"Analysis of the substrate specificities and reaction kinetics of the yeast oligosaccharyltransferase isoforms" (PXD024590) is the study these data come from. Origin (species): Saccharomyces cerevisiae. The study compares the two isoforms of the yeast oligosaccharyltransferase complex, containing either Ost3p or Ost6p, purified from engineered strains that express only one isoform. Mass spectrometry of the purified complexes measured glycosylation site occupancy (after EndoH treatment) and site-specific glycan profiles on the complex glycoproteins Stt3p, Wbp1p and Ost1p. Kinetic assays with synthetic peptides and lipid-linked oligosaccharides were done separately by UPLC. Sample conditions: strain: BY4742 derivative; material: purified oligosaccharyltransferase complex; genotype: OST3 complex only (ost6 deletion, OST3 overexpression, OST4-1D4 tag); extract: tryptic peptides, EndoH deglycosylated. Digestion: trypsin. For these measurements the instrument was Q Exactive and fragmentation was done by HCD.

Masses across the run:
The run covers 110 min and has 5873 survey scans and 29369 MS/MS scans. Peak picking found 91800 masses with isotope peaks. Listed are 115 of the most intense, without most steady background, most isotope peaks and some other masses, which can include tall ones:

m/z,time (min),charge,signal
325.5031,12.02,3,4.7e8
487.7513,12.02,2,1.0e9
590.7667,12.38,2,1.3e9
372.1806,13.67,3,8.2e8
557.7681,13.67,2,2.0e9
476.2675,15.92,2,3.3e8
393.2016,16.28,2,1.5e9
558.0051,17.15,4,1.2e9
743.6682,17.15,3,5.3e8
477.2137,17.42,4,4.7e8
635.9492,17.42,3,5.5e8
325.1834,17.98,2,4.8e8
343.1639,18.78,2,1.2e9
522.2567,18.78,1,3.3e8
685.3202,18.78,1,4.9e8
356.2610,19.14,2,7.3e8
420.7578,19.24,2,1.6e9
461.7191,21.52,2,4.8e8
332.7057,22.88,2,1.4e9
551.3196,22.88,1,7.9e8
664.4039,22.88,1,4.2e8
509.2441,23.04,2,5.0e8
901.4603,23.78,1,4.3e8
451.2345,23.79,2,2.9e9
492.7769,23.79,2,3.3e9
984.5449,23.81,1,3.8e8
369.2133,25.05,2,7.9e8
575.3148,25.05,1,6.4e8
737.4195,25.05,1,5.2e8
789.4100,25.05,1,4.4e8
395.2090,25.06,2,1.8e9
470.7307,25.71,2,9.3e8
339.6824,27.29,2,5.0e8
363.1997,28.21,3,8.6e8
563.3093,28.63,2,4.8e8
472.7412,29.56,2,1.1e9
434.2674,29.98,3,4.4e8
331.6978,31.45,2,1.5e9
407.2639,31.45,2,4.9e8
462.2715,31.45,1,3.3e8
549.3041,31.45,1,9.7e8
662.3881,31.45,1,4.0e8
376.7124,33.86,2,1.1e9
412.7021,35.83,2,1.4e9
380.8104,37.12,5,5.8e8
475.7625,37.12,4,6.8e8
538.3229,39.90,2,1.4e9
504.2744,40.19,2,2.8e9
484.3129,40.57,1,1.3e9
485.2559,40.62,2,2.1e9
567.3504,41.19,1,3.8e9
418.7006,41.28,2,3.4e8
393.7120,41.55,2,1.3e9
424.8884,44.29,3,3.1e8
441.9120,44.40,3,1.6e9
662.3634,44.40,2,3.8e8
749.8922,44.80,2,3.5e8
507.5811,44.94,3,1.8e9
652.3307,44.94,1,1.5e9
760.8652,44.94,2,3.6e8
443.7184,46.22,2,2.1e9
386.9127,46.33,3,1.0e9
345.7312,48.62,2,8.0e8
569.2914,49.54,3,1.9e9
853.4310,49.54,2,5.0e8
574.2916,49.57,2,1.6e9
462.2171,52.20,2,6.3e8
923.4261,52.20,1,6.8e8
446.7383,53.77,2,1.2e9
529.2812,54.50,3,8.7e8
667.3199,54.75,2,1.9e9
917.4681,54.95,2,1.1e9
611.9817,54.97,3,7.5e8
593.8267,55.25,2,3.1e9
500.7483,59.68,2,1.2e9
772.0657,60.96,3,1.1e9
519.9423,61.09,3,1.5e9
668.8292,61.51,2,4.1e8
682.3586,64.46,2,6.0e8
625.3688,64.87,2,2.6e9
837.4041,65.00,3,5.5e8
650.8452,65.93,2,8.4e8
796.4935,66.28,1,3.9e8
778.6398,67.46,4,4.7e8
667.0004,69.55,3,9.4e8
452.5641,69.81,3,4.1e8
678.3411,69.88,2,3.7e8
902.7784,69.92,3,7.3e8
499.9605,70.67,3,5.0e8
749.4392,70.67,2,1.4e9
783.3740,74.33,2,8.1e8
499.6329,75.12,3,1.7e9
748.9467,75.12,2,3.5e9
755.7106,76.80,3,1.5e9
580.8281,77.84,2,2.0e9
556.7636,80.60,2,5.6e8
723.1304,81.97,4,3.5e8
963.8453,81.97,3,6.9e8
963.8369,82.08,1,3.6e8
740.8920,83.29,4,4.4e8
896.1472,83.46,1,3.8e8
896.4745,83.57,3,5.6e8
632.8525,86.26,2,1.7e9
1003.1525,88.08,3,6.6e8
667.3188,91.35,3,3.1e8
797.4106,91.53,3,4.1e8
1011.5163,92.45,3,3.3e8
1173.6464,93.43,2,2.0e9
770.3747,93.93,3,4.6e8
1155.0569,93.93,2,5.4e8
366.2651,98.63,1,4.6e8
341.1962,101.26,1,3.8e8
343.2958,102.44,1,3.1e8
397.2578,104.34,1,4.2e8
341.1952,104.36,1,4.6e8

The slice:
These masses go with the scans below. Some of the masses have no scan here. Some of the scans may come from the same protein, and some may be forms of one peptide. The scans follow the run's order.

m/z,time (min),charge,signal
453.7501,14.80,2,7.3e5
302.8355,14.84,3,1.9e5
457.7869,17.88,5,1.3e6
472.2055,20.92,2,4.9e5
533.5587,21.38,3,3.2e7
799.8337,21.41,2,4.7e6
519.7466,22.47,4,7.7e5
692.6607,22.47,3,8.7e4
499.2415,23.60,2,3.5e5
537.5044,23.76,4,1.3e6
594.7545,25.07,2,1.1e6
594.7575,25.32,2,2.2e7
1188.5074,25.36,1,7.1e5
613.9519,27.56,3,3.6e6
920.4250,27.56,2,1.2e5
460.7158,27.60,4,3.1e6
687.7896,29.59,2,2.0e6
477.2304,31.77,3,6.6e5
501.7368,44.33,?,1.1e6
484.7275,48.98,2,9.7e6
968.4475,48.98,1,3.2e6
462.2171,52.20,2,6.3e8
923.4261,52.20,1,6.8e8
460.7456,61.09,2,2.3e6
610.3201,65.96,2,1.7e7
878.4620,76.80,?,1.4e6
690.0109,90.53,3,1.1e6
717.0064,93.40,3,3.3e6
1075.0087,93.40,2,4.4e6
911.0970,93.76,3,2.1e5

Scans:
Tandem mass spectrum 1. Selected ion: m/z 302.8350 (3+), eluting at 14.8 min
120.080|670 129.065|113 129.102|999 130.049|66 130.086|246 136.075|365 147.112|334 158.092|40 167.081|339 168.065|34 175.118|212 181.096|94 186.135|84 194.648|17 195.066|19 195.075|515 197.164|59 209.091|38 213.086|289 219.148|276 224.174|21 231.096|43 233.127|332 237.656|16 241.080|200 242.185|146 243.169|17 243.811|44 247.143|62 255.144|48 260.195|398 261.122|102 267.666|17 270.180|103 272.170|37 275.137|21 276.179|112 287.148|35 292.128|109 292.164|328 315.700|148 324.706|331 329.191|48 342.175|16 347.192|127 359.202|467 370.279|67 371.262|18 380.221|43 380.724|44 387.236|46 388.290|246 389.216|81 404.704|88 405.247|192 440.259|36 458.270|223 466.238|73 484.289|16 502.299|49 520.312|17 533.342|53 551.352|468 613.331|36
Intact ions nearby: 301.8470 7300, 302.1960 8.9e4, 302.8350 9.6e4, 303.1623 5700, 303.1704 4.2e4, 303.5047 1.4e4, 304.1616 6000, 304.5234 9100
Matched peaks: 129.10 [y1-H2O]; 130.09 [y1-NH3]; 136.08 [imm Y]; 147.11 [y1]; 186.14 [y3-NH3^2]; 194.65 [y3^2]; 231.10 [a2]; 241.08 [b2-H2O]; 242.19 [y2-H2O]; 243.17 [y2-NH3]; 260.20 [y2]; 267.67 [y4-NH3^2]; 276.18 [y4^2]; 324.71 [y5^2]; 370.28 [y3-H2O]; 371.26 [y3-NH3]; 380.22 [y6-H2O^2]; 388.29 [y3]; 389.22 [internal PYK]; 405.25 [internal YKI]; 502.30 [internal PYKI]; 533.34 [y4-H2O]; 551.35 [y4]
Matches:
* EEPYKIK | 0.99
Protein: Dolichyl-diphosphooligosaccharide--protein glycosyltransferase subunit WBP1 (WBP1, P33767)

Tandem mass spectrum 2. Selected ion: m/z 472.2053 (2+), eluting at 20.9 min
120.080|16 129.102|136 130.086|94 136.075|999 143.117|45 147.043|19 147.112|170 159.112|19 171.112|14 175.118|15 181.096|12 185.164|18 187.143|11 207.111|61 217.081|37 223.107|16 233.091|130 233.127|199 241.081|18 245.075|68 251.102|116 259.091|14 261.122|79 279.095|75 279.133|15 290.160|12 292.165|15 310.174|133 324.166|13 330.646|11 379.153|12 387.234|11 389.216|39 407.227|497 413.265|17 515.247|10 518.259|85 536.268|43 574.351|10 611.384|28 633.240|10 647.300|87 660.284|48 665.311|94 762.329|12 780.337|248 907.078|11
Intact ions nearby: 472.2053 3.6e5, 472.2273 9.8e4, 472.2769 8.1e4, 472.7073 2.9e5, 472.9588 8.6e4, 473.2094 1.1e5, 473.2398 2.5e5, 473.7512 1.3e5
Matched peaks: 129.10 [y1-H2O]; 130.09 [y1-NH3]; 136.08 [imm Y]; 147.11 [y1]; 217.08 [internal DE-CO]; 233.13 [internal PY-CO]; 241.08 [internal EE-H2O]; 245.08 [internal DE]; 251.10 [a2]; 259.09 [internal EE]; 261.12 [internal PY]; 279.10 [b2]; 292.17 [y2-H2O]; 310.17 [y2]; 389.22 [y3-H2O]; 407.23 [y3]; 518.26 [y4-H2O]; 536.27 [y4]; 647.30 [y5-H2O]; 665.31 [y5]; 762.33 [y6-H2O]; 780.34 [y6]
Matches:
* YDEEPYK | 0.99
Protein: Dolichyl-diphosphooligosaccharide--protein glycosyltransferase subunit WBP1 (WBP1, P33767)

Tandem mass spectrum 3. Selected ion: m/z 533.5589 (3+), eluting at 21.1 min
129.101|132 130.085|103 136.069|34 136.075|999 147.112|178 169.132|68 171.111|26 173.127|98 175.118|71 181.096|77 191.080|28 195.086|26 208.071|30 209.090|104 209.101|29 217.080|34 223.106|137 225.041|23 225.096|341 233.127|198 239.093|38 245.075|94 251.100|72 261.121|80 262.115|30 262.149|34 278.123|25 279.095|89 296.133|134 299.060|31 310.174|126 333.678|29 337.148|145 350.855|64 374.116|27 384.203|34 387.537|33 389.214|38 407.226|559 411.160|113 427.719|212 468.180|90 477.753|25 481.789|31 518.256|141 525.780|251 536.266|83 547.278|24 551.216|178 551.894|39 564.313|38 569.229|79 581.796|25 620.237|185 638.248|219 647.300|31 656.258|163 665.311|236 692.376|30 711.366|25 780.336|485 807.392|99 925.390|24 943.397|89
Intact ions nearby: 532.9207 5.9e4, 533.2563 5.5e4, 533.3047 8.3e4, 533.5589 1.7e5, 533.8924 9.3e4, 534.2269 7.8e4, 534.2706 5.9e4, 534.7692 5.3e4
Compared with scan 2, this peptide measures about 655.26 Da heavier. Shared peaks include scan 2's y1, y2, y3, y4, y5 and y6.
Matched peaks: 129.10 [y1-H2O]; 130.09 [y1-NH3]; 136.08 [imm Y]; 147.11 [y1]; 209.10 [internal HA]; 217.08 [internal DE-CO]; 223.11 [internal SY-CO]; 225.10 [b2]; 233.13 [internal PY-CO]; 245.08 [internal DE]; 251.10 [internal SY]; 261.12 [internal PY]; 278.12 [b3-H2O]; 279.10 [internal YD]; 296.13 [b3]; 310.17 [y2]; 374.12 [internal DEE]; 389.21 [y3-H2O]; 407.23 [y3]; 411.16 [b4]; 468.18 [b5]; 518.26 [y4-H2O]; 536.27 [y4]; 551.22 [b6-H2O]; 569.23 [b6]; 638.25 [b7-H2O]; 647.30 [y5-H2O]; 656.26 [b7]; 665.31 [y5]; 780.34 [y6]; 925.39 [y7-H2O]; 943.40 [y7]
Matches:
* SHADGTSYDEEPYK | 0.99
Protein: Dolichyl-diphosphooligosaccharide--protein glycosyltransferase subunit WBP1 (WBP1, P33767)

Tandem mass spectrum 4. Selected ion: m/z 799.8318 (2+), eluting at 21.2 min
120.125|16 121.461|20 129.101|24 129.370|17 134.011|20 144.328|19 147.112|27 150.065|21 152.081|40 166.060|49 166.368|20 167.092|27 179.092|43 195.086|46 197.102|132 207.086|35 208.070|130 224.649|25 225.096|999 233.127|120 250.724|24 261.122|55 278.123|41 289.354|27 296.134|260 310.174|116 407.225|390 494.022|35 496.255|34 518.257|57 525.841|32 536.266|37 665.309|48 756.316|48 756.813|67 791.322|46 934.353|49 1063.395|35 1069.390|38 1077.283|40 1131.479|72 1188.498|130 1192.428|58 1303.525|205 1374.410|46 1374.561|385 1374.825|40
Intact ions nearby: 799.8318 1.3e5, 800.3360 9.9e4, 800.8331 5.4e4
The same neutral mass as scan 3, in a different charge state and at about the same time. Recurring here: that scan's b2, b3, y1, y2, y3, y4 and y5.
Matched peaks: 129.10 [y1-H2O]; 147.11 [y1]; 197.10 [a2]; 207.09 [b2-H2O]; 225.10 [b2]; 233.13 [internal PY-CO]; 261.12 [internal PY]; 278.12 [b3-H2O]; 296.13 [b3]; 310.17 [y2]; 407.23 [y3]; 518.26 [y4-H2O]; 536.27 [y4]; 665.31 [y5]; 756.32 [y13^2]; 756.81 [y13^2 13C]; 791.32 [parent-NH3^2]; 934.35 [b9]; 1063.40 [b10]; 1131.48 [y9]; 1188.50 [y10]; 1192.43 [b11]; 1303.53 [y11]; 1374.56 [y12]
Matches:
* SHADGTSYDEEPYK | 0.99
Protein: Dolichyl-diphosphooligosaccharide--protein glycosyltransferase subunit WBP1 (WBP1, P33767)

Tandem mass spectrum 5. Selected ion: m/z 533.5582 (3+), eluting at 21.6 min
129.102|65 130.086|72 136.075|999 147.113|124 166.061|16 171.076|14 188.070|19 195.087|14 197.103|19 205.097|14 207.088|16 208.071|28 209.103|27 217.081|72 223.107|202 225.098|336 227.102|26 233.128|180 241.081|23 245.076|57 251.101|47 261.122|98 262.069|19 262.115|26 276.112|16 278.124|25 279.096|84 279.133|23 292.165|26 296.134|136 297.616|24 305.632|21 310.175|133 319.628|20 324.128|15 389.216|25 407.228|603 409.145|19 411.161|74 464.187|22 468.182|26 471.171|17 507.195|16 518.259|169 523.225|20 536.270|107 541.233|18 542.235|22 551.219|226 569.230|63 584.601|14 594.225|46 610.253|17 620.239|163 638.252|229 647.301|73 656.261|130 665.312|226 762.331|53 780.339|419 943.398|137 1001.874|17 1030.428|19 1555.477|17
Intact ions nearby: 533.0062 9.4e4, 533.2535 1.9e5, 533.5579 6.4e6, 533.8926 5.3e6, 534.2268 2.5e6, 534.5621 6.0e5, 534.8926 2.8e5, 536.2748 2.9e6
Same precursor as scan 3. Recurring here: scan 3's b7, y1, y2, y3, y4, y5, y6 and y7.
Matched peaks: 129.10 [y1-H2O]; 130.09 [y1-NH3]; 136.08 [imm Y]; 147.11 [y1]; 197.10 [a2]; 207.09 [b2-H2O]; 209.10 [internal HA]; 217.08 [internal DE-CO]; 223.11 [internal SY-CO]; 225.10 [b2]; 227.10 [internal EP]; 233.13 [internal PY-CO]; 245.08 [internal DE]; 251.10 [internal SY]; 261.12 [internal PY]; 276.11 [b6-H2O^2]; 278.12 [b3-H2O]; 279.10 [internal YD]; 292.17 [y2-H2O]; 296.13 [b3]; 310.18 [y2]; 319.63 [b7-H2O^2]; 324.13 [internal HAD]; 389.22 [y3-H2O]; 407.23 [y3]; 411.16 [b4]; 468.18 [b5]; 471.17 [internal DEEP]; 518.26 [y4-H2O]; 536.27 [y4]; 541.23 [a6]; 551.22 [b6-H2O]; 569.23 [b6]; 638.25 [b7-H2O]; 647.30 [y5-H2O]; 656.26 [b7]; 665.31 [y5]; 762.33 [y6-H2O]; 780.34 [y6]; 943.40 [y7]; 1030.43 [y8]
Matches:
* SHADGTSYDEEPYK | 0.99
Protein: Dolichyl-diphosphooligosaccharide--protein glycosyltransferase subunit WBP1 (WBP1, P33767)

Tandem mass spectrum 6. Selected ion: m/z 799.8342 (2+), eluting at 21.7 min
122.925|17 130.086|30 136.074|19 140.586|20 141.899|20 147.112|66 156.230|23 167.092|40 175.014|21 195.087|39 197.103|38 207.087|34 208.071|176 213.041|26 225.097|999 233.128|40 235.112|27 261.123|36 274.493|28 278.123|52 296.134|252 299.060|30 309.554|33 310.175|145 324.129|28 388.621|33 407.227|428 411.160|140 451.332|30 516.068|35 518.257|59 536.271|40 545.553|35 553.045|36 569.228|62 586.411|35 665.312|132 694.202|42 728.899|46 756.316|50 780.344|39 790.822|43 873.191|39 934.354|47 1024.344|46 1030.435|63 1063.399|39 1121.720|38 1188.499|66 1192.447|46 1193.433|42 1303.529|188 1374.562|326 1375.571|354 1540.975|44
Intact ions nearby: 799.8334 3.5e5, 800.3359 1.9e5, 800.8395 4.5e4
Same neutral mass as scan 3, in a different charge state. The peaks in common include that scan's b4, b6, y1, y2, y3, y4, y5 and y6.
Matched peaks: 130.09 [y1-NH3]; 136.07 [imm Y]; 147.11 [y1]; 197.10 [a2]; 207.09 [b2-H2O]; 225.10 [b2]; 233.13 [internal PY-CO]; 261.12 [internal PY]; 278.12 [b3-H2O]; 296.13 [b3]; 310.18 [y2]; 324.13 [internal HAD]; 407.23 [y3]; 411.16 [b4]; 518.26 [y4-H2O]; 536.27 [y4]; 569.23 [b6]; 665.31 [y5]; 756.32 [y13^2]; 780.34 [y6]; 790.82 [parent-H2O^2]; 934.35 [b9]; 1030.44 [y8]; 1063.40 [b10]; 1188.50 [y10]; 1192.45 [b11]; 1303.53 [y11]; 1374.56 [y12]; 1375.57 [y12 13C]
Matches:
* SHADGTSYDEEPYK | 0.99
Protein: Dolichyl-diphosphooligosaccharide--protein glycosyltransferase subunit WBP1 (WBP1, P33767)

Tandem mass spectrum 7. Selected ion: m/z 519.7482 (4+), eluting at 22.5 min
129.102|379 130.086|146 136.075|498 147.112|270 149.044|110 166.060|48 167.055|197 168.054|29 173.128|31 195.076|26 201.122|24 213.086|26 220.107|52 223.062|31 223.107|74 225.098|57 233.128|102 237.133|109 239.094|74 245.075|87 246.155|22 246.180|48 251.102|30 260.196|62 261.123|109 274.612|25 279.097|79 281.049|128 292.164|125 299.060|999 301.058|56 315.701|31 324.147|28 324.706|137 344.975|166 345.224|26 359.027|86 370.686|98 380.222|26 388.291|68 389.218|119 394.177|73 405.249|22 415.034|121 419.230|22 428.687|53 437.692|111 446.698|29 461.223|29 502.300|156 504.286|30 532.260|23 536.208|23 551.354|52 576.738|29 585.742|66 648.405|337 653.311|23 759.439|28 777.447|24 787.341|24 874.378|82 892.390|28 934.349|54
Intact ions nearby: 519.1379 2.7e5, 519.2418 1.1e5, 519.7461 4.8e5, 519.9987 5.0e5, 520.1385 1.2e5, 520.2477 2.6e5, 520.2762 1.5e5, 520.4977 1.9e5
Compared with scan 1, this peptide measures about 1169.48 Da heavier. Shared peaks include that scan's y1, y2, y3, y4 and y5^2.
Matched peaks: 129.10 [y1-H2O]; 130.09 [y1-NH3]; 136.08 [imm Y]; 147.11 [y1]; 237.13 [b2]; 260.20 [y2]; 324.15 [b6^2]; 324.71 [y5^2]; 380.22 [y6-H2O^2]; 388.29 [y3]; 389.22 [internal PYK]; 394.18 [b8-H2O^2]; 405.25 [internal YKI]; 437.69 [b9-H2O^2]; 446.70 [b9^2]; 461.22 [b4]; 502.30 [internal PYKI]; 532.26 [b5]; 551.35 [y4]; 576.74 [b11-H2O^2]; 585.74 [b11^2]; 648.41 [y5]; 759.44 [y6-H2O]; 777.45 [y6]; 787.34 [b8-H2O]; 874.38 [b9-H2O]; 892.39 [b9]
Matches:
* VHSHADGTSYDEEPYKIK | 0.99
Protein: Dolichyl-diphosphooligosaccharide--protein glycosyltransferase subunit WBP1 (WBP1, P33767)

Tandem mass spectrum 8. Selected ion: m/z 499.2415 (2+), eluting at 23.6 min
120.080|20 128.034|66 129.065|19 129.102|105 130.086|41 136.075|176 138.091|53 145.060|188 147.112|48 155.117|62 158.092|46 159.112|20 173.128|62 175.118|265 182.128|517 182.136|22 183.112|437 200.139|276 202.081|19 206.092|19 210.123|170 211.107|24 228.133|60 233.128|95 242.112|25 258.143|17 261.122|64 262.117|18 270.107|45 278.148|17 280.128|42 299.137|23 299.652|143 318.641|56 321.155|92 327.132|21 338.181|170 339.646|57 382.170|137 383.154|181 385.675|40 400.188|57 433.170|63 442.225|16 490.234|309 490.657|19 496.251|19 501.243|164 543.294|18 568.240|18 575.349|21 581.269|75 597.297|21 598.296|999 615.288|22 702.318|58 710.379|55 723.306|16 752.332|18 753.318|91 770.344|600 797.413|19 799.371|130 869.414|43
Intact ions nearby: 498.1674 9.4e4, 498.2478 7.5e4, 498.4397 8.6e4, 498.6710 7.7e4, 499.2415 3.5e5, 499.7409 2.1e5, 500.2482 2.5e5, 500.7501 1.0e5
Matched peaks: 136.08 [imm Y]; 158.09 [y1-NH3]; 175.12 [y1]; 200.14 [a2]; 210.12 [b2-H2O]; 211.11 [b2-NH3]; 228.13 [b2]; 233.13 [internal PY-CO]; 242.11 [internal D(+57.02)P-CO]; 261.12 [internal PY]; 270.11 [internal D(+57.02)P]; 299.14 [internal YY-CO]; 299.65 [y4^2]; 321.16 [y2-NH3]; 327.13 [internal YY]; 338.18 [y2]; 382.17 [b3-H2O]; 383.15 [b3-NH3]; 385.68 [y5^2]; 433.17 [internal D(+57.02)PY]; 490.23 [parent-H2O^2]; 501.24 [y3]; 581.27 [y4-NH3]; 598.30 [y4]; 752.33 [y5-H2O]; 753.32 [y5-NH3]; 770.34 [y5]; 869.41 [y6]
Matches:
* QVD(+57.02)PYYR | 0.90
Protein: Dolichyl-diphosphooligosaccharide--protein glycosyltransferase subunit WBP1 (WBP1, P33767)

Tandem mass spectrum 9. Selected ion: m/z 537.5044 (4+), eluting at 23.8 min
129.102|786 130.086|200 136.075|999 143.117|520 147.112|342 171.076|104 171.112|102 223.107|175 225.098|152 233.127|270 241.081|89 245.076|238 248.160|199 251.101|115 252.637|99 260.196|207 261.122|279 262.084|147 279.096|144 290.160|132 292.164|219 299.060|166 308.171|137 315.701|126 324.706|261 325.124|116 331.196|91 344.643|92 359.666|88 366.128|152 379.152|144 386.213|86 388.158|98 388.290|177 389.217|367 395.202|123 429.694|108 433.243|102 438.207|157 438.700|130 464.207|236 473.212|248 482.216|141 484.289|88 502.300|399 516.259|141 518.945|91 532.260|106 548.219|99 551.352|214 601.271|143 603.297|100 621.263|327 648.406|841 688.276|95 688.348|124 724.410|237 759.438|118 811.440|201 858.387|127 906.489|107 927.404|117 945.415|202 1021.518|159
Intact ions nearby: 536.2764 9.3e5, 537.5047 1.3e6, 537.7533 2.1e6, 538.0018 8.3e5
Compared with scan 7, this peptide measures about 71.02 Da heavier. The peaks in common include scan 7's y1, y2, y3, y4, y5 and y5^2. Moved by the same mass, divided by the ion's charge: scan 7's b4 to 532.26 (b5 here), b5 to 603.30 (b6 here), b6^2 to 359.67 (b7^2 here), b9^2 to 482.22 (b10^2 here), b11^2 to 621.26 (b12^2 here).
Matched peaks: 129.10 [y1-H2O]; 130.09 [y1-NH3]; 136.08 [imm Y]; 143.12 [a2]; 147.11 [y1]; 171.11 [b2]; 223.11 [internal SY-CO]; 225.10 [internal HS]; 233.13 [internal PY-CO]; 245.08 [internal DE]; 251.10 [internal SY]; 260.20 [y2]; 261.12 [internal PY]; 279.10 [internal YD]; 290.16 [b3-H2O]; 292.16 [internal YK]; 308.17 [b3]; 324.71 [y5^2]; 359.67 [b7^2]; 366.13 [internal SYD]; 388.29 [y3]; 389.22 [internal PYK]; 395.20 [b4]; 429.69 [b9-H2O^2]; 438.70 [b9^2]; 473.21 [b10-H2O^2]; 482.22 [b10^2]; 502.30 [internal PYKI]; 532.26 [b5]; 551.35 [y4]; 603.30 [b6]; 621.26 [b12^2]; 648.41 [y5]; 759.44 [y6-H2O]; 858.39 [b9-H2O]; 906.49 [y7]; 945.42 [b10-H2O]; 1021.52 [y8]
Matches:
* AVHSHADGTSYDEEPYKIK | 0.99
Protein: Dolichyl-diphosphooligosaccharide--protein glycosyltransferase subunit WBP1 (WBP1, P33767)

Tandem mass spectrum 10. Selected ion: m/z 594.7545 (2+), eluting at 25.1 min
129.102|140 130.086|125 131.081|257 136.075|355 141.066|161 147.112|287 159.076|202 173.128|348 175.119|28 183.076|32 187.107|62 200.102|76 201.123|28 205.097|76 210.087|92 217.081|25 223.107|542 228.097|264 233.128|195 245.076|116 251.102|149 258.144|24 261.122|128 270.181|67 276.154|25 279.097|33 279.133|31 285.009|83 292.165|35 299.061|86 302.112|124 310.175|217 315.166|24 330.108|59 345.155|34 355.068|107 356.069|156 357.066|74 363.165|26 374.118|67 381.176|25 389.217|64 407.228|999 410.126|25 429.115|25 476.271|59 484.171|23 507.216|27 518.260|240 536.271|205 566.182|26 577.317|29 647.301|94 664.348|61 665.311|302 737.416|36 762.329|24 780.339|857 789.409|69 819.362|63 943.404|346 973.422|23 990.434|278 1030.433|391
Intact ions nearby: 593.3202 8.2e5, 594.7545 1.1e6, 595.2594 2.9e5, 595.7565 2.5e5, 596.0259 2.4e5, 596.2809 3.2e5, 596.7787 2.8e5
Relative to scan 2, the neutral mass is about 245.10 Da heavier. Recurring here: scan 2's y1, y2, y3, y4, y5 and y6.
Matched peaks: 129.10 [y1-H2O]; 130.09 [y1-NH3]; 131.08 [a2]; 136.08 [imm Y]; 141.07 [b2-H2O]; 147.11 [y1]; 159.08 [b2]; 217.08 [internal DE-CO]; 223.11 [internal SY-CO]; 228.10 [b3-H2O]; 233.13 [internal PY-CO]; 245.08 [internal DE]; 251.10 [internal SY]; 261.12 [internal PY]; 279.10 [internal YD]; 292.17 [y2-H2O]; 310.18 [y2]; 374.12 [internal DEE]; 389.22 [y3-H2O]; 407.23 [y3]; 518.26 [y4-H2O]; 536.27 [y4]; 647.30 [y5-H2O]; 665.31 [y5]; 762.33 [y6-H2O]; 780.34 [y6]; 943.40 [y7]; 1030.43 [y8]
Matches:
* GTSYDEEPYK | 0.99
Protein: Dolichyl-diphosphooligosaccharide--protein glycosyltransferase subunit WBP1 (WBP1, P33767)

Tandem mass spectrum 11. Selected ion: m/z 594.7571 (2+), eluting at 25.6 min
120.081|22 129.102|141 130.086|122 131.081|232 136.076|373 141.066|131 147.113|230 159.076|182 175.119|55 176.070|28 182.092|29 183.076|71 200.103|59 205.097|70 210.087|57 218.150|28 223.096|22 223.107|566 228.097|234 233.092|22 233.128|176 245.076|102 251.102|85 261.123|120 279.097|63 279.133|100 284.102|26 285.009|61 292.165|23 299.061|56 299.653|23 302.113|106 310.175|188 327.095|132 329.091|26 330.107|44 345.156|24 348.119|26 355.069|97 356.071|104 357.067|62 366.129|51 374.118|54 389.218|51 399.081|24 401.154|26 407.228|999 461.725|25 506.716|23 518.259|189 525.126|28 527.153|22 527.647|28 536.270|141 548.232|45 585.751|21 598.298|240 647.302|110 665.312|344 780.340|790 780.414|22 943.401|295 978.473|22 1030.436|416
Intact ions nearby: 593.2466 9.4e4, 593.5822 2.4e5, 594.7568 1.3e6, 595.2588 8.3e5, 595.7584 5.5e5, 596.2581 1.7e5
The same precursor as scan 10. The peaks in common include that scan's y1, y2, y3, y4, y5, y6, y7 and y8.
Matched peaks: 129.10 [y1-H2O]; 130.09 [y1-NH3]; 131.08 [a2]; 136.08 [imm Y]; 141.07 [b2-H2O]; 147.11 [y1]; 159.08 [b2]; 223.11 [internal SY-CO]; 228.10 [b3-H2O]; 233.09 [internal SY-H2O]; 233.13 [internal PY-CO]; 245.08 [internal DE]; 251.10 [internal SY]; 261.12 [internal PY]; 279.10 [internal YD]; 292.17 [y2-H2O]; 310.18 [y2]; 348.12 [internal SYD-H2O]; 366.13 [internal SYD]; 374.12 [internal DEE]; 389.22 [y3-H2O]; 407.23 [y3]; 506.72 [y8-H2O^2]; 518.26 [y4-H2O]; 536.27 [y4]; 585.75 [parent-H2O^2]; 647.30 [y5-H2O]; 665.31 [y5]; 780.34 [y6]; 943.40 [y7]; 1030.44 [y8]
Matches:
* GTSYDEEPYK | 0.99
Protein: Dolichyl-diphosphooligosaccharide--protein glycosyltransferase subunit WBP1 (WBP1, P33767)

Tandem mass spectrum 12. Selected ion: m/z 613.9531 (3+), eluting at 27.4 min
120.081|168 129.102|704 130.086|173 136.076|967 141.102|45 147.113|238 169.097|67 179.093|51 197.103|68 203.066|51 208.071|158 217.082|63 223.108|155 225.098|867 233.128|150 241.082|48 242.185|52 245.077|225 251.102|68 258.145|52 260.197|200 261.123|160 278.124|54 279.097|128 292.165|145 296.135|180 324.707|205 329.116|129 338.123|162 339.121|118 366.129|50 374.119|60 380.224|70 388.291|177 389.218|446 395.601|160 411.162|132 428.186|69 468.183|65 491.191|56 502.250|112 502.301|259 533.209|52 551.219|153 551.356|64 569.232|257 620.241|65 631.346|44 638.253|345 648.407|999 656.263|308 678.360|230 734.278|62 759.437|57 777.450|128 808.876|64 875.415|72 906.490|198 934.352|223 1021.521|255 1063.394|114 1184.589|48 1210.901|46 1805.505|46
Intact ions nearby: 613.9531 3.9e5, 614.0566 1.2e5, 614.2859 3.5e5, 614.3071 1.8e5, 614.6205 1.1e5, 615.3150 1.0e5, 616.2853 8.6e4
Relative to scan 7, this peptide measures about 236.13 Da lighter. The peaks in common include that scan's y1, y2, y3, y4, y5, y5^2 and y6. Moved by the same mass: that scan's b4 to 225.10 (b2 here), b5 to 296.14 (b3 here), b9 to 656.26 (b7 here).
Matched peaks: 129.10 [y1-H2O]; 130.09 [y1-NH3]; 136.08 [imm Y]; 147.11 [y1]; 197.10 [a2]; 217.08 [internal DE-CO]; 223.11 [internal SY-CO]; 225.10 [b2]; 233.13 [internal PY-CO]; 242.19 [y2-H2O]; 245.08 [internal DE]; 251.10 [internal SY]; 260.20 [y2]; 261.12 [internal PY]; 278.12 [b3-H2O]; 279.10 [internal YD]; 292.17 [internal YK]; 296.14 [b3]; 324.71 [y5^2]; 366.13 [internal SYD]; 374.12 [internal DEE]; 380.22 [y6-H2O^2]; 388.29 [y3]; 389.22 [internal PYK]; 411.16 [b4]; 468.18 [b5]; 502.30 [internal PYKI]; 551.22 [b6-H2O]; 551.36 [y4]; 569.23 [b6]; 638.25 [b7-H2O]; 648.41 [y5]; 656.26 [b7]; 759.44 [y6-H2O]; 777.45 [y6]; 906.49 [y7]; 934.35 [b9]; 1021.52 [y8]; 1063.39 [b10]; 1184.59 [y9]
Matches:
* SHADGTSYDEEPYKIK | 0.99
Protein: Dolichyl-diphosphooligosaccharide--protein glycosyltransferase subunit WBP1 (WBP1, P33767)

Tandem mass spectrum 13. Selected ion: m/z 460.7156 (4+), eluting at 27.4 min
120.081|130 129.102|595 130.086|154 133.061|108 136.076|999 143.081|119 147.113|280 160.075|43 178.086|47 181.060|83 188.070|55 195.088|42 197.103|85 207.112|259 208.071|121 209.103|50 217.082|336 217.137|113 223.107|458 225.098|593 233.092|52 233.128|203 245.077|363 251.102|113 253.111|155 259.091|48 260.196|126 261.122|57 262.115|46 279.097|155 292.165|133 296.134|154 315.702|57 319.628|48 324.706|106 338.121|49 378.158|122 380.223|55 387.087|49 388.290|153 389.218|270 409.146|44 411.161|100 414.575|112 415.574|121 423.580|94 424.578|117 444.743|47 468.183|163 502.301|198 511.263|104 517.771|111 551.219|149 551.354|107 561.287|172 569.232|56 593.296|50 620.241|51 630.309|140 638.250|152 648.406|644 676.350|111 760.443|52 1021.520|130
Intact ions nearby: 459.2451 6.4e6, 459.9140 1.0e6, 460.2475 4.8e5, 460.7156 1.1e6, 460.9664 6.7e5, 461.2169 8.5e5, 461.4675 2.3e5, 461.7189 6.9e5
The same neutral mass as scan 12, in a different charge state and at about the same time. Shared peaks include that scan's b6, y1, y2, y3, y4, y5, y5^2 and y8.
Matched peaks: 129.10 [y1-H2O]; 130.09 [y1-NH3]; 136.08 [imm Y]; 147.11 [y1]; 197.10 [a2]; 209.10 [internal HA]; 217.08 [internal DE-CO]; 223.11 [internal SY-CO]; 225.10 [b2]; 233.09 [internal SY-H2O]; 233.13 [internal PY-CO]; 245.08 [internal DE]; 251.10 [internal SY]; 259.09 [internal EE]; 260.20 [y2]; 261.12 [internal PY]; 279.10 [internal YD]; 292.17 [internal YK]; 296.13 [b3]; 319.63 [b7-H2O^2]; 324.71 [y5^2]; 380.22 [y6-H2O^2]; 388.29 [y3]; 389.22 [internal PYK]; 411.16 [b4]; 444.74 [y7-H2O^2]; 468.18 [b5]; 502.30 [internal PYKI]; 511.26 [y8^2]; 551.22 [b6-H2O]; 551.35 [y4]; 569.23 [b6]; 638.25 [b7-H2O]; 648.41 [y5]; 1021.52 [y8]
Matches:
* SHADGTSYDEEPYKIK | 0.99
Protein: Dolichyl-diphosphooligosaccharide--protein glycosyltransferase subunit WBP1 (WBP1, P33767)

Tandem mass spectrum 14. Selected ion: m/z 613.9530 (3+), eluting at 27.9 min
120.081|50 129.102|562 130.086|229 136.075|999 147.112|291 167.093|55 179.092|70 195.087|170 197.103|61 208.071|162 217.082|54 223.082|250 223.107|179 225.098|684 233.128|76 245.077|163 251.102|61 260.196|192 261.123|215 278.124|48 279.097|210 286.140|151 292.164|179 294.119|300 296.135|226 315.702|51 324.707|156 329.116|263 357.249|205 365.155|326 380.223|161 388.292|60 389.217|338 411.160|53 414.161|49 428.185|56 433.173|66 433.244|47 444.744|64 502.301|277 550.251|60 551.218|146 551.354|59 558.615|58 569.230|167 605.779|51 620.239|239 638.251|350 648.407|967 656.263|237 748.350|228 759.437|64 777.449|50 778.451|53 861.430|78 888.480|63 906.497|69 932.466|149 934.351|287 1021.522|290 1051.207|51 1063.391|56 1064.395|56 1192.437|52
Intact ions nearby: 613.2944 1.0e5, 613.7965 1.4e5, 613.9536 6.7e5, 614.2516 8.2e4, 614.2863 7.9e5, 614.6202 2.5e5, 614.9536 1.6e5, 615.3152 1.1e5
Same precursor as scan 12. Recurring here: scan 12's y2, y3, y4, y5, y5^2, y6, y7 and y8.
Matched peaks: 129.10 [y1-H2O]; 130.09 [y1-NH3]; 136.08 [imm Y]; 147.11 [y1]; 197.10 [a2]; 217.08 [internal DE-CO]; 223.11 [internal SY-CO]; 225.10 [b2]; 233.13 [internal PY-CO]; 245.08 [internal DE]; 251.10 [internal SY]; 260.20 [y2]; 261.12 [internal PY]; 278.12 [b3-H2O]; 279.10 [internal YD]; 292.16 [internal YK]; 296.14 [b3]; 324.71 [y5^2]; 380.22 [y6-H2O^2]; 388.29 [y3]; 389.22 [internal PYK]; 411.16 [b4]; 444.74 [y7-H2O^2]; 502.30 [internal PYKI]; 551.22 [b6-H2O]; 551.35 [y4]; 569.23 [b6]; 638.25 [b7-H2O]; 648.41 [y5]; 656.26 [b7]; 759.44 [y6-H2O]; 777.45 [y6]; 888.48 [y7-H2O]; 906.50 [y7]; 934.35 [b9]; 1021.52 [y8]; 1063.39 [b10]; 1064.40 [b10 13C]; 1192.44 [b11]
Matches:
* SHADGTSYDEEPYKIK | 0.99
Protein: Dolichyl-diphosphooligosaccharide--protein glycosyltransferase subunit WBP1 (WBP1, P33767)

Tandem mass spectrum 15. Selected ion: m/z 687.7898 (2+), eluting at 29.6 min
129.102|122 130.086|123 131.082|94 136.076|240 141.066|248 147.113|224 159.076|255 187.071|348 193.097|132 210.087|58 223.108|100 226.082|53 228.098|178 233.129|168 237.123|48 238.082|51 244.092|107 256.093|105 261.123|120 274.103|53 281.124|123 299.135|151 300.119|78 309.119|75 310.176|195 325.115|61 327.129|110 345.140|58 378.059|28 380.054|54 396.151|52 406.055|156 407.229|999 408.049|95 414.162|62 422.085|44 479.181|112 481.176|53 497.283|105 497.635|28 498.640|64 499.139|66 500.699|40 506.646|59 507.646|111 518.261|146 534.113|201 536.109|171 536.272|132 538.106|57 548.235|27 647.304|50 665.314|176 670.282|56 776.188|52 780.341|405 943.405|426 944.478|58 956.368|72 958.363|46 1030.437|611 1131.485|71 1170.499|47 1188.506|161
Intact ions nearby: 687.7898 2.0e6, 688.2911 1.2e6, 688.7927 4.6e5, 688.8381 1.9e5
Against scan 11, the neutral mass is about 186.07 Da heavier. The peaks in common include scan 11's y1, y2, y3, y4, y5, y6, y7 and y8. Shifted by that mass: scan 11's b2 to 345.14 (b4 here).
Matched peaks: 129.10 [y1-H2O]; 130.09 [y1-NH3]; 136.08 [imm Y]; 147.11 [y1]; 159.08 [a2]; 187.07 [b2]; 226.08 [b3-H2O]; 233.13 [internal PY-CO]; 244.09 [b3]; 256.09 [internal DGT-H2O]; 261.12 [internal PY]; 274.10 [internal DGT]; 310.18 [y2]; 327.13 [b4-H2O]; 345.14 [b4]; 407.23 [y3]; 414.16 [b5-H2O]; 518.26 [y4-H2O]; 536.27 [y4]; 647.30 [y5-H2O]; 665.31 [y5]; 780.34 [y6]; 943.41 [y7]; 1030.44 [y8]; 1131.49 [y9]; 1170.50 [y10-H2O]; 1188.51 [y10]
Matches:
* ADGTSYDEEPYK | 0.99
Protein: Dolichyl-diphosphooligosaccharide--protein glycosyltransferase subunit WBP1 (WBP1, P33767)

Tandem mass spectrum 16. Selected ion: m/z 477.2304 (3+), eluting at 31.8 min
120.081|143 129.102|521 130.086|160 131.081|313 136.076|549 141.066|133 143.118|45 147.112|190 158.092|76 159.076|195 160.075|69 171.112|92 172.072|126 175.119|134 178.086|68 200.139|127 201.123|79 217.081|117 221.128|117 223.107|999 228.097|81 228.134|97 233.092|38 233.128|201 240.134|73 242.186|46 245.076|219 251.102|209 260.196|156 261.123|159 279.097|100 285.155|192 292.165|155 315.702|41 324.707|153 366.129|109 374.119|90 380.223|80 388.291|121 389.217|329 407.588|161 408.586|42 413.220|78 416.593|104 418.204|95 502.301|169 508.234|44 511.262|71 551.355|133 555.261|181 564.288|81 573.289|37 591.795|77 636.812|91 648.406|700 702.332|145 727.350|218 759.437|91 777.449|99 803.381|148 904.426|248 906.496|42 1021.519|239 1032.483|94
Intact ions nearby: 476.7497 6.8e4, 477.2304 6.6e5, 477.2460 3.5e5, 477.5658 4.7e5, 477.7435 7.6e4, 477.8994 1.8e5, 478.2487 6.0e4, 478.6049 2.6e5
Relative to scan 11, this peptide measures about 241.17 Da heavier. Shared peaks include scan 11's b2 and y1. Shifted by that mass: that scan's y2 to 551.36 (y4 here), y3 to 648.41 (y5 here), y4 to 777.45 (y6 here), y5 to 906.50 (y7 here), y6 to 1021.52 (y8 here).
Matched peaks: 129.10 [y1-H2O]; 130.09 [y1-NH3]; 131.08 [a2]; 136.08 [imm Y]; 141.07 [b2-H2O]; 147.11 [y1]; 159.08 [b2]; 228.10 [b3-H2O]; 242.19 [y2-H2O]; 260.20 [y2]; 324.71 [y5^2]; 366.13 [internal SYD]; 374.12 [internal DEE]; 380.22 [y6-H2O^2]; 388.29 [y3]; 389.22 [internal PYK]; 502.30 [internal PYKI]; 511.26 [y8^2]; 551.36 [y4]; 648.41 [y5]; 759.44 [y6-H2O]; 777.45 [y6]; 906.50 [y7]; 1021.52 [y8]
Matches:
* GTSYDEEPYKIK | 0.90
Protein: Dolichyl-diphosphooligosaccharide--protein glycosyltransferase subunit WBP1 (WBP1, P33767)

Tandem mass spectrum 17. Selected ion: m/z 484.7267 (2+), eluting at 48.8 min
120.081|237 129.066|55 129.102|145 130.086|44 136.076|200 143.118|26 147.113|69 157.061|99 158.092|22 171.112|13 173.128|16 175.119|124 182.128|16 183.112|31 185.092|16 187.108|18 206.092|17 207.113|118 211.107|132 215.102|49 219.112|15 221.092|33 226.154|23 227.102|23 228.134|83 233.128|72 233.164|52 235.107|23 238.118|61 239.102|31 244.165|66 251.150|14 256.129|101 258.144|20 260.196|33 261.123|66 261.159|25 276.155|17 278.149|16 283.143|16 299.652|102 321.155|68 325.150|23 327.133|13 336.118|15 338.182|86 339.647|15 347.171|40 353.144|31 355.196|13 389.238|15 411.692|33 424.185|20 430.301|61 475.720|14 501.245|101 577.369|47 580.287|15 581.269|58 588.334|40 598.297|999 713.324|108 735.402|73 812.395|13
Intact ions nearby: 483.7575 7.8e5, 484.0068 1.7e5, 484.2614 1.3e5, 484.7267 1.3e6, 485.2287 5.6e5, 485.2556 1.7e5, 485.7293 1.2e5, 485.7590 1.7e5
Relative to scan 8, the neutral mass is about 29.03 Da lighter. The peaks in common include that scan's y1, y2, y3, y4 and y4^2.
Matched peaks: 129.07 [a1]; 136.08 [imm Y]; 157.06 [b1]; 158.09 [y1-NH3]; 175.12 [y1]; 187.11 [internal VD-CO]; 215.10 [internal VD]; 228.13 [a2]; 233.13 [internal PY-CO]; 238.12 [b2-H2O]; 239.10 [b2-NH3]; 256.13 [b2]; 261.12 [internal PY]; 299.65 [y4^2]; 321.16 [y2-NH3]; 327.13 [internal YY]; 338.18 [y2]; 353.14 [b3-H2O]; 424.19 [internal PYY]; 475.72 [parent-H2O^2]; 501.25 [y3]; 580.29 [y4-H2O]; 581.27 [y4-NH3]; 598.30 [y4]; 713.32 [y5]; 812.40 [y6]
Matches:
* (+27.99)-QVDPYYR | 0.85
Protein: Dolichyl-diphosphooligosaccharide--protein glycosyltransferase subunit WBP1 (WBP1, P33767)

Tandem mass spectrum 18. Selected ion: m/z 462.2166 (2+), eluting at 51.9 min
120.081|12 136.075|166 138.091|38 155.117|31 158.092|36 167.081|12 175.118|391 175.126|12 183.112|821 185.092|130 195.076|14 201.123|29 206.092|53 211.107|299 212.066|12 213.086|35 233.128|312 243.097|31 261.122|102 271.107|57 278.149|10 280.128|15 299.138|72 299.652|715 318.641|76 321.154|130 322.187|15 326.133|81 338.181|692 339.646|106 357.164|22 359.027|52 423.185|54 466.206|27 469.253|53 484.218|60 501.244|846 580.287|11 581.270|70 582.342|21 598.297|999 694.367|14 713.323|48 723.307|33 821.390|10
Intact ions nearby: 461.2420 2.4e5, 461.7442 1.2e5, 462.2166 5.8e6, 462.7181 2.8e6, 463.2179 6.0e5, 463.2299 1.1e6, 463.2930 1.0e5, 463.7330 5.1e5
Compared with scan 8, the neutral mass is about 74.05 Da lighter. The peaks in common include that scan's y1, y2, y3, y4 and y4^2.
Matched peaks: 136.08 [imm Y]; 158.09 [y1-NH3]; 175.12 [y1]; 183.11 [a2]; 185.09 [internal DP-CO]; 211.11 [b2]; 213.09 [internal DP]; 233.13 [internal PY-CO]; 261.12 [internal PY]; 299.65 [y4^2]; 321.15 [y2-NH3]; 326.13 [b3]; 338.18 [y2]; 357.16 [y5^2]; 423.19 [b4]; 484.22 [y3-NH3]; 501.24 [y3]; 580.29 [y4-H2O]; 581.27 [y4-NH3]; 598.30 [y4]; 713.32 [y5]
Matches:
* (-17.03)-QVDPYYR | 0.99
Protein: Dolichyl-diphosphooligosaccharide--protein glycosyltransferase subunit WBP1 (WBP1, P33767)

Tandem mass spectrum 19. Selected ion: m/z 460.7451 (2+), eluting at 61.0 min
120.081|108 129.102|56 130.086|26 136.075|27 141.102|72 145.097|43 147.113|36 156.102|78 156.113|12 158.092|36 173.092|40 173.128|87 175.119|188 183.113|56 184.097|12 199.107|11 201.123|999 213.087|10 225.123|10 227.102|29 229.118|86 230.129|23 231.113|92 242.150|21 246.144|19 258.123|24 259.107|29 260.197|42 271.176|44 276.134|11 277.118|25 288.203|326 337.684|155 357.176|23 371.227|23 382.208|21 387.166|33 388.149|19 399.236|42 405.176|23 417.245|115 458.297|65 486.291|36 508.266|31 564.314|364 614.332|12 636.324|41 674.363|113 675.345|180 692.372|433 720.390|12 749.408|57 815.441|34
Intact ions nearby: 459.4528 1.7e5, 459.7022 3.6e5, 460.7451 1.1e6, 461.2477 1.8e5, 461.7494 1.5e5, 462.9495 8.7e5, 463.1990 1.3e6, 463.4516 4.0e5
Matched peaks: 120.08 [imm F]; 158.09 [y1-NH3]; 175.12 [y1]; 201.12 [a2]; 229.12 [b2]; 242.15 [internal IQ]; 259.11 [internal FE-H2O]; 271.18 [y2-NH3]; 276.13 [internal QF]; 277.12 [internal FE]; 288.20 [y2]; 337.68 [y5-H2O^2]; 357.18 [b3]; 387.17 [internal QFE-H2O]; 399.24 [y3-H2O]; 405.18 [internal QFE]; 417.25 [y3]; 564.31 [y4]; 674.36 [y5-H2O]; 675.35 [y5-NH3]; 692.37 [y5]
Matches:
* DIQFELR | 0.99
Protein: Dolichyl-diphosphooligosaccharide--protein glycosyltransferase subunit WBP1 (WBP1, P33767)

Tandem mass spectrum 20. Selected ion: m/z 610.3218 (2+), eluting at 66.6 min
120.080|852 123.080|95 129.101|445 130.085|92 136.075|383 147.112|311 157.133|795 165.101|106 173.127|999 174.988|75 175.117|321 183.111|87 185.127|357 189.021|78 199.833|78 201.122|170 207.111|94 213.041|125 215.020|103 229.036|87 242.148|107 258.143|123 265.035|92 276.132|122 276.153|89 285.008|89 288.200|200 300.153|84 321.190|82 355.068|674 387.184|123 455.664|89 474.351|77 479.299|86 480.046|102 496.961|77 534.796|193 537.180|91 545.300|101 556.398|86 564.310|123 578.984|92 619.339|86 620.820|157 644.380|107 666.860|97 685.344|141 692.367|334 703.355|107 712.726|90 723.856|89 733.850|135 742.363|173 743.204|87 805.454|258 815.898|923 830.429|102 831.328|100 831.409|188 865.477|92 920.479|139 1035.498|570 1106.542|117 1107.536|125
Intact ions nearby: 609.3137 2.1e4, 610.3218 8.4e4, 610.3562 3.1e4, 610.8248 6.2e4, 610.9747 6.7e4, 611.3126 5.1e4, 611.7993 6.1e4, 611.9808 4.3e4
Compared with scan 19, this peptide measures about 299.15 Da heavier. Recurring here: scan 19's y1, y2, y4 and y5.
Matched peaks: 120.08 [imm F]; 157.13 [a2]; 175.12 [y1]; 185.13 [b2]; 288.20 [y2]; 300.15 [b3]; 564.31 [y4]; 692.37 [y5]; 805.45 [y6]; 920.48 [y7]; 1035.50 [y8]; 1106.54 [y9]; 1107.54 [y9 13C]
Matches:
* IADDIQFELR | 0.99
Protein: Dolichyl-diphosphooligosaccharide--protein glycosyltransferase subunit WBP1 (WBP1, P33767)

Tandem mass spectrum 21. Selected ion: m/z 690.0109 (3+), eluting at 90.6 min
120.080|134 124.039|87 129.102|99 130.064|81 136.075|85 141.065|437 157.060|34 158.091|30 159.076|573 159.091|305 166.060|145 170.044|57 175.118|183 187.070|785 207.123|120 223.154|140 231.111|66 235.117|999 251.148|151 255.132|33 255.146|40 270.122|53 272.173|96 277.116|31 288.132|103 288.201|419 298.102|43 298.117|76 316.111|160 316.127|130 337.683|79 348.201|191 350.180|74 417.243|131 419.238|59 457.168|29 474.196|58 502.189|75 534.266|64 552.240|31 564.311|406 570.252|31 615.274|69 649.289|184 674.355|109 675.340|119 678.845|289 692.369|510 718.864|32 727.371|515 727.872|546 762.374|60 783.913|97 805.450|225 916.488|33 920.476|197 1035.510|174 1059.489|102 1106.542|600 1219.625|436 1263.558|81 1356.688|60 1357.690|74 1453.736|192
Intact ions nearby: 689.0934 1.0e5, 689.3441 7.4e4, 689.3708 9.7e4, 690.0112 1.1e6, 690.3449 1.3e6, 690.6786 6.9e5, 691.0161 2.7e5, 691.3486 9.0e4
Against scan 20, the neutral mass is about 848.38 Da heavier. The peaks in common include scan 20's y1, y2, y4, y5, y6, y7, y8 and y9.
Matched peaks: 120.08 [imm F]; 158.09 [y1-NH3]; 159.08 [a2]; 159.09 [imm W]; 175.12 [y1]; 187.07 [b2]; 207.12 [internal PH-CO]; 223.15 [internal HI-CO]; 235.12 [internal PH]; 251.15 [internal HI]; 277.12 [internal FE]; 288.13 [internal EW-CO]; 288.20 [y2]; 298.10 [b3-H2O]; 298.12 [internal EW-H2O]; 316.11 [b3]; 316.13 [internal EW]; 337.68 [y5-H2O^2]; 348.20 [internal LPH]; 417.24 [y3]; 419.24 [internal PHIA]; 474.20 [a4]; 502.19 [b4]; 534.27 [internal PHIAD]; 564.31 [y4]; 615.27 [b5]; 649.29 [internal PHIADD]; 674.36 [y5-H2O]; 675.34 [y5-NH3]; 678.85 [y11^2]; 692.37 [y5]; 718.86 [y12-NH3^2]; 727.37 [y12^2]; 727.87 [y12^2 13C]; 783.91 [y13^2]; 805.45 [y6]; 920.48 [y7]; 1035.51 [y8]; 1106.54 [y9]; 1219.63 [y10]; 1263.56 [b11]; 1356.69 [y11]; 1357.69 [y11 13C]; 1453.74 [y12]
Matches:
* GEEWLPHIADDIQFELR | 0.99
Protein: Dolichyl-diphosphooligosaccharide--protein glycosyltransferase subunit WBP1 (WBP1, P33767)

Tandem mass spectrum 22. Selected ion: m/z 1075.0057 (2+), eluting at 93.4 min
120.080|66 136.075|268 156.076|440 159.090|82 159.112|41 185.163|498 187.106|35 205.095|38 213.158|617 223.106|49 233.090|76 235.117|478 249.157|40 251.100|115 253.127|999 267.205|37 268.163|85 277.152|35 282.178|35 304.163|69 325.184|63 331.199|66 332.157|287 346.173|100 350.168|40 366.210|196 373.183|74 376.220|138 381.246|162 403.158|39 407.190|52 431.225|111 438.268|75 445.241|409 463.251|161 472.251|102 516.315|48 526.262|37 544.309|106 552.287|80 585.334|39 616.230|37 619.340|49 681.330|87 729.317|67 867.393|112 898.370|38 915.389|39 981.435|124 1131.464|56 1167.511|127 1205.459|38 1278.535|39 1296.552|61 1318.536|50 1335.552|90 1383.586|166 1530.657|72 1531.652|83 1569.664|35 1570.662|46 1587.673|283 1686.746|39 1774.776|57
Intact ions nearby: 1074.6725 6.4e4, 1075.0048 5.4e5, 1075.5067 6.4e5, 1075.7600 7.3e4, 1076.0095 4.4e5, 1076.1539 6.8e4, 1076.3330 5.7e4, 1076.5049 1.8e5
Matched peaks: 120.08 [imm F]; 136.08 [imm Y]; 156.08 [y1]; 159.09 [imm W]; 159.11 [internal SV-CO]; 185.16 [a2]; 187.11 [internal SV]; 205.10 [internal GF]; 213.16 [b2]; 223.11 [internal YS-CO]; 233.09 [internal YS-H2O]; 235.12 [y2-H2O]; 249.16 [internal IY-CO]; 251.10 [internal YS]; 253.13 [y2]; 277.15 [internal IY]; 304.16 [internal VGF]; 332.16 [internal YSV-H2O]; 350.17 [internal YSV]; 366.21 [y3]; 376.22 [b3]; 403.16 [internal SEW]; 407.19 [internal YSVG]; 445.24 [b4-H2O]; 463.25 [b4]; 526.26 [internal EWLP]; 544.31 [b5-H2O]; 552.29 [y4]; 619.34 [b6]; 681.33 [y5]; 867.39 [y7]; 981.44 [y8]; 1167.51 [y9]; 1278.54 [y10-H2O]; 1296.55 [y10]; 1383.59 [y11]; 1530.66 [y12]; 1531.65 [y12 13C]; 1569.66 [y13-H2O]; 1570.66 [y13-H2O 13C]; 1587.67 [y13]; 1686.75 [y14]
Matches:
* VIYSVGFSEWNGEEWLPH | 0.99
Protein: Dolichyl-diphosphooligosaccharide--protein glycosyltransferase subunit WBP1 (WBP1, P33767)

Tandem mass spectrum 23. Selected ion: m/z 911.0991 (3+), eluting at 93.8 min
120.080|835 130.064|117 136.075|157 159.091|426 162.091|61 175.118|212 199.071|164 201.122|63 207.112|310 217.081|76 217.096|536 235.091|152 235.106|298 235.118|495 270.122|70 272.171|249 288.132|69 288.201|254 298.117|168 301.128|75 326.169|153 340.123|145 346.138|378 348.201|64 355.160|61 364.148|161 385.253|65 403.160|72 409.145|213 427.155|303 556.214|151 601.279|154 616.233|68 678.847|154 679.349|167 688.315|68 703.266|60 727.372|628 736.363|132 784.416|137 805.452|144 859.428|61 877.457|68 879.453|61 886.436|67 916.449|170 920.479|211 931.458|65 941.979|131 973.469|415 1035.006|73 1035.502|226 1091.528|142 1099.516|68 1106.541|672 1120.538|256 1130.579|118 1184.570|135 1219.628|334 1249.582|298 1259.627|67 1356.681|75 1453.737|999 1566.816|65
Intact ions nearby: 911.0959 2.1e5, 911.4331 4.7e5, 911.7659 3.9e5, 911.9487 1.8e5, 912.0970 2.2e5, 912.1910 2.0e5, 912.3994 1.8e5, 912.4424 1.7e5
Relative to scan 21, the neutral mass is about 663.26 Da heavier. The peaks in common include scan 21's y7, y8, y9, y10, y11, y11^2, y12 and y12^2.
Matched peaks: 120.08 [imm F]; 159.09 [imm W]; 175.12 [y1]; 199.07 [internal SE-H2O]; 207.11 [a2]; 217.08 [internal SE]; 217.10 [b2-H2O]; 235.11 [b2]; 235.12 [internal PH]; 288.20 [y2]; 301.13 [internal WN]; 346.14 [b3-H2O]; 348.20 [internal LPH]; 364.15 [b3]; 403.16 [internal SEW]; 678.85 [y11^2]; 679.35 [y11^2 13C]; 727.37 [y12^2]; 805.45 [y6]; 920.48 [y7]; 1035.50 [y8]; 1091.53 [y18^2]; 1106.54 [y9]; 1184.57 [y19^2]; 1219.63 [y10]; 1356.68 [y11]; 1453.74 [y12]; 1566.82 [y13]
Matches:
* FSEWNGEEWLPHIADDIQFELR | 0.99
Protein: Dolichyl-diphosphooligosaccharide--protein glycosyltransferase subunit WBP1 (WBP1, P33767)

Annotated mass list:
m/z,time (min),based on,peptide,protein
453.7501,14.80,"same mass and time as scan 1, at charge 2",EEPYKIK,WBP1
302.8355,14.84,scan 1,EEPYKIK,WBP1
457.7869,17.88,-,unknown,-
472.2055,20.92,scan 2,YDEEPYK,WBP1
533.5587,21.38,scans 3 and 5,SHADGTSYDEEPYK,WBP1
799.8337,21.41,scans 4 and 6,SHADGTSYDEEPYK,WBP1
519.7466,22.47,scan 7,VHSHADGTSYDEEPYKIK,WBP1
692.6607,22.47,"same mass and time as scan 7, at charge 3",VHSHADGTSYDEEPYKIK,WBP1
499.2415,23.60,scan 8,QVD(+57.02)PYYR,WBP1
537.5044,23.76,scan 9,AVHSHADGTSYDEEPYKIK,WBP1
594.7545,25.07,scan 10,GTSYDEEPYK,WBP1
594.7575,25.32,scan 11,GTSYDEEPYK,WBP1
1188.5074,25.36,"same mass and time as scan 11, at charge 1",GTSYDEEPYK,WBP1
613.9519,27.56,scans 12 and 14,SHADGTSYDEEPYKIK,WBP1
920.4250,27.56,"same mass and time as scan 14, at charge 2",SHADGTSYDEEPYKIK,WBP1
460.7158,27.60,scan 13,SHADGTSYDEEPYKIK,WBP1
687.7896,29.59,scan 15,ADGTSYDEEPYK,WBP1
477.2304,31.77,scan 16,GTSYDEEPYKIK,WBP1
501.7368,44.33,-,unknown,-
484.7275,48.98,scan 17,(+27.99)-QVDPYYR,WBP1
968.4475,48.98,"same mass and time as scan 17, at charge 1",(+27.99)-QVDPYYR,WBP1
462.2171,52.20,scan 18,(-17.03)-QVDPYYR,WBP1
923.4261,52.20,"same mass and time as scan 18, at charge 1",(-17.03)-QVDPYYR,WBP1
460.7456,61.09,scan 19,DIQFELR,WBP1
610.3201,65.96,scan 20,IADDIQFELR,WBP1
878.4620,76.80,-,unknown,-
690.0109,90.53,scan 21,GEEWLPHIADDIQFELR,WBP1
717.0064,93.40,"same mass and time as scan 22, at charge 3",VIYSVGFSEWNGEEWLPH,WBP1
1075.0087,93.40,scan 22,VIYSVGFSEWNGEEWLPH,WBP1
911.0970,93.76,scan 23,FSEWNGEEWLPHIADDIQFELR,WBP1

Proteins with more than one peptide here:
- Scans 1, 2, 3, 4, 5, 6, 7, 8, 9, 10, 11, 12, 13, 14, 15, 16, 17, 18, 19, 20, 21, 22 and 23: 15 peptides of Dolichyl-diphosphooligosaccharide--protein glycosyltransferase subunit WBP1 (WBP1, P33767). These scans cover residues 269-287 and 290-324 of its 430 residues.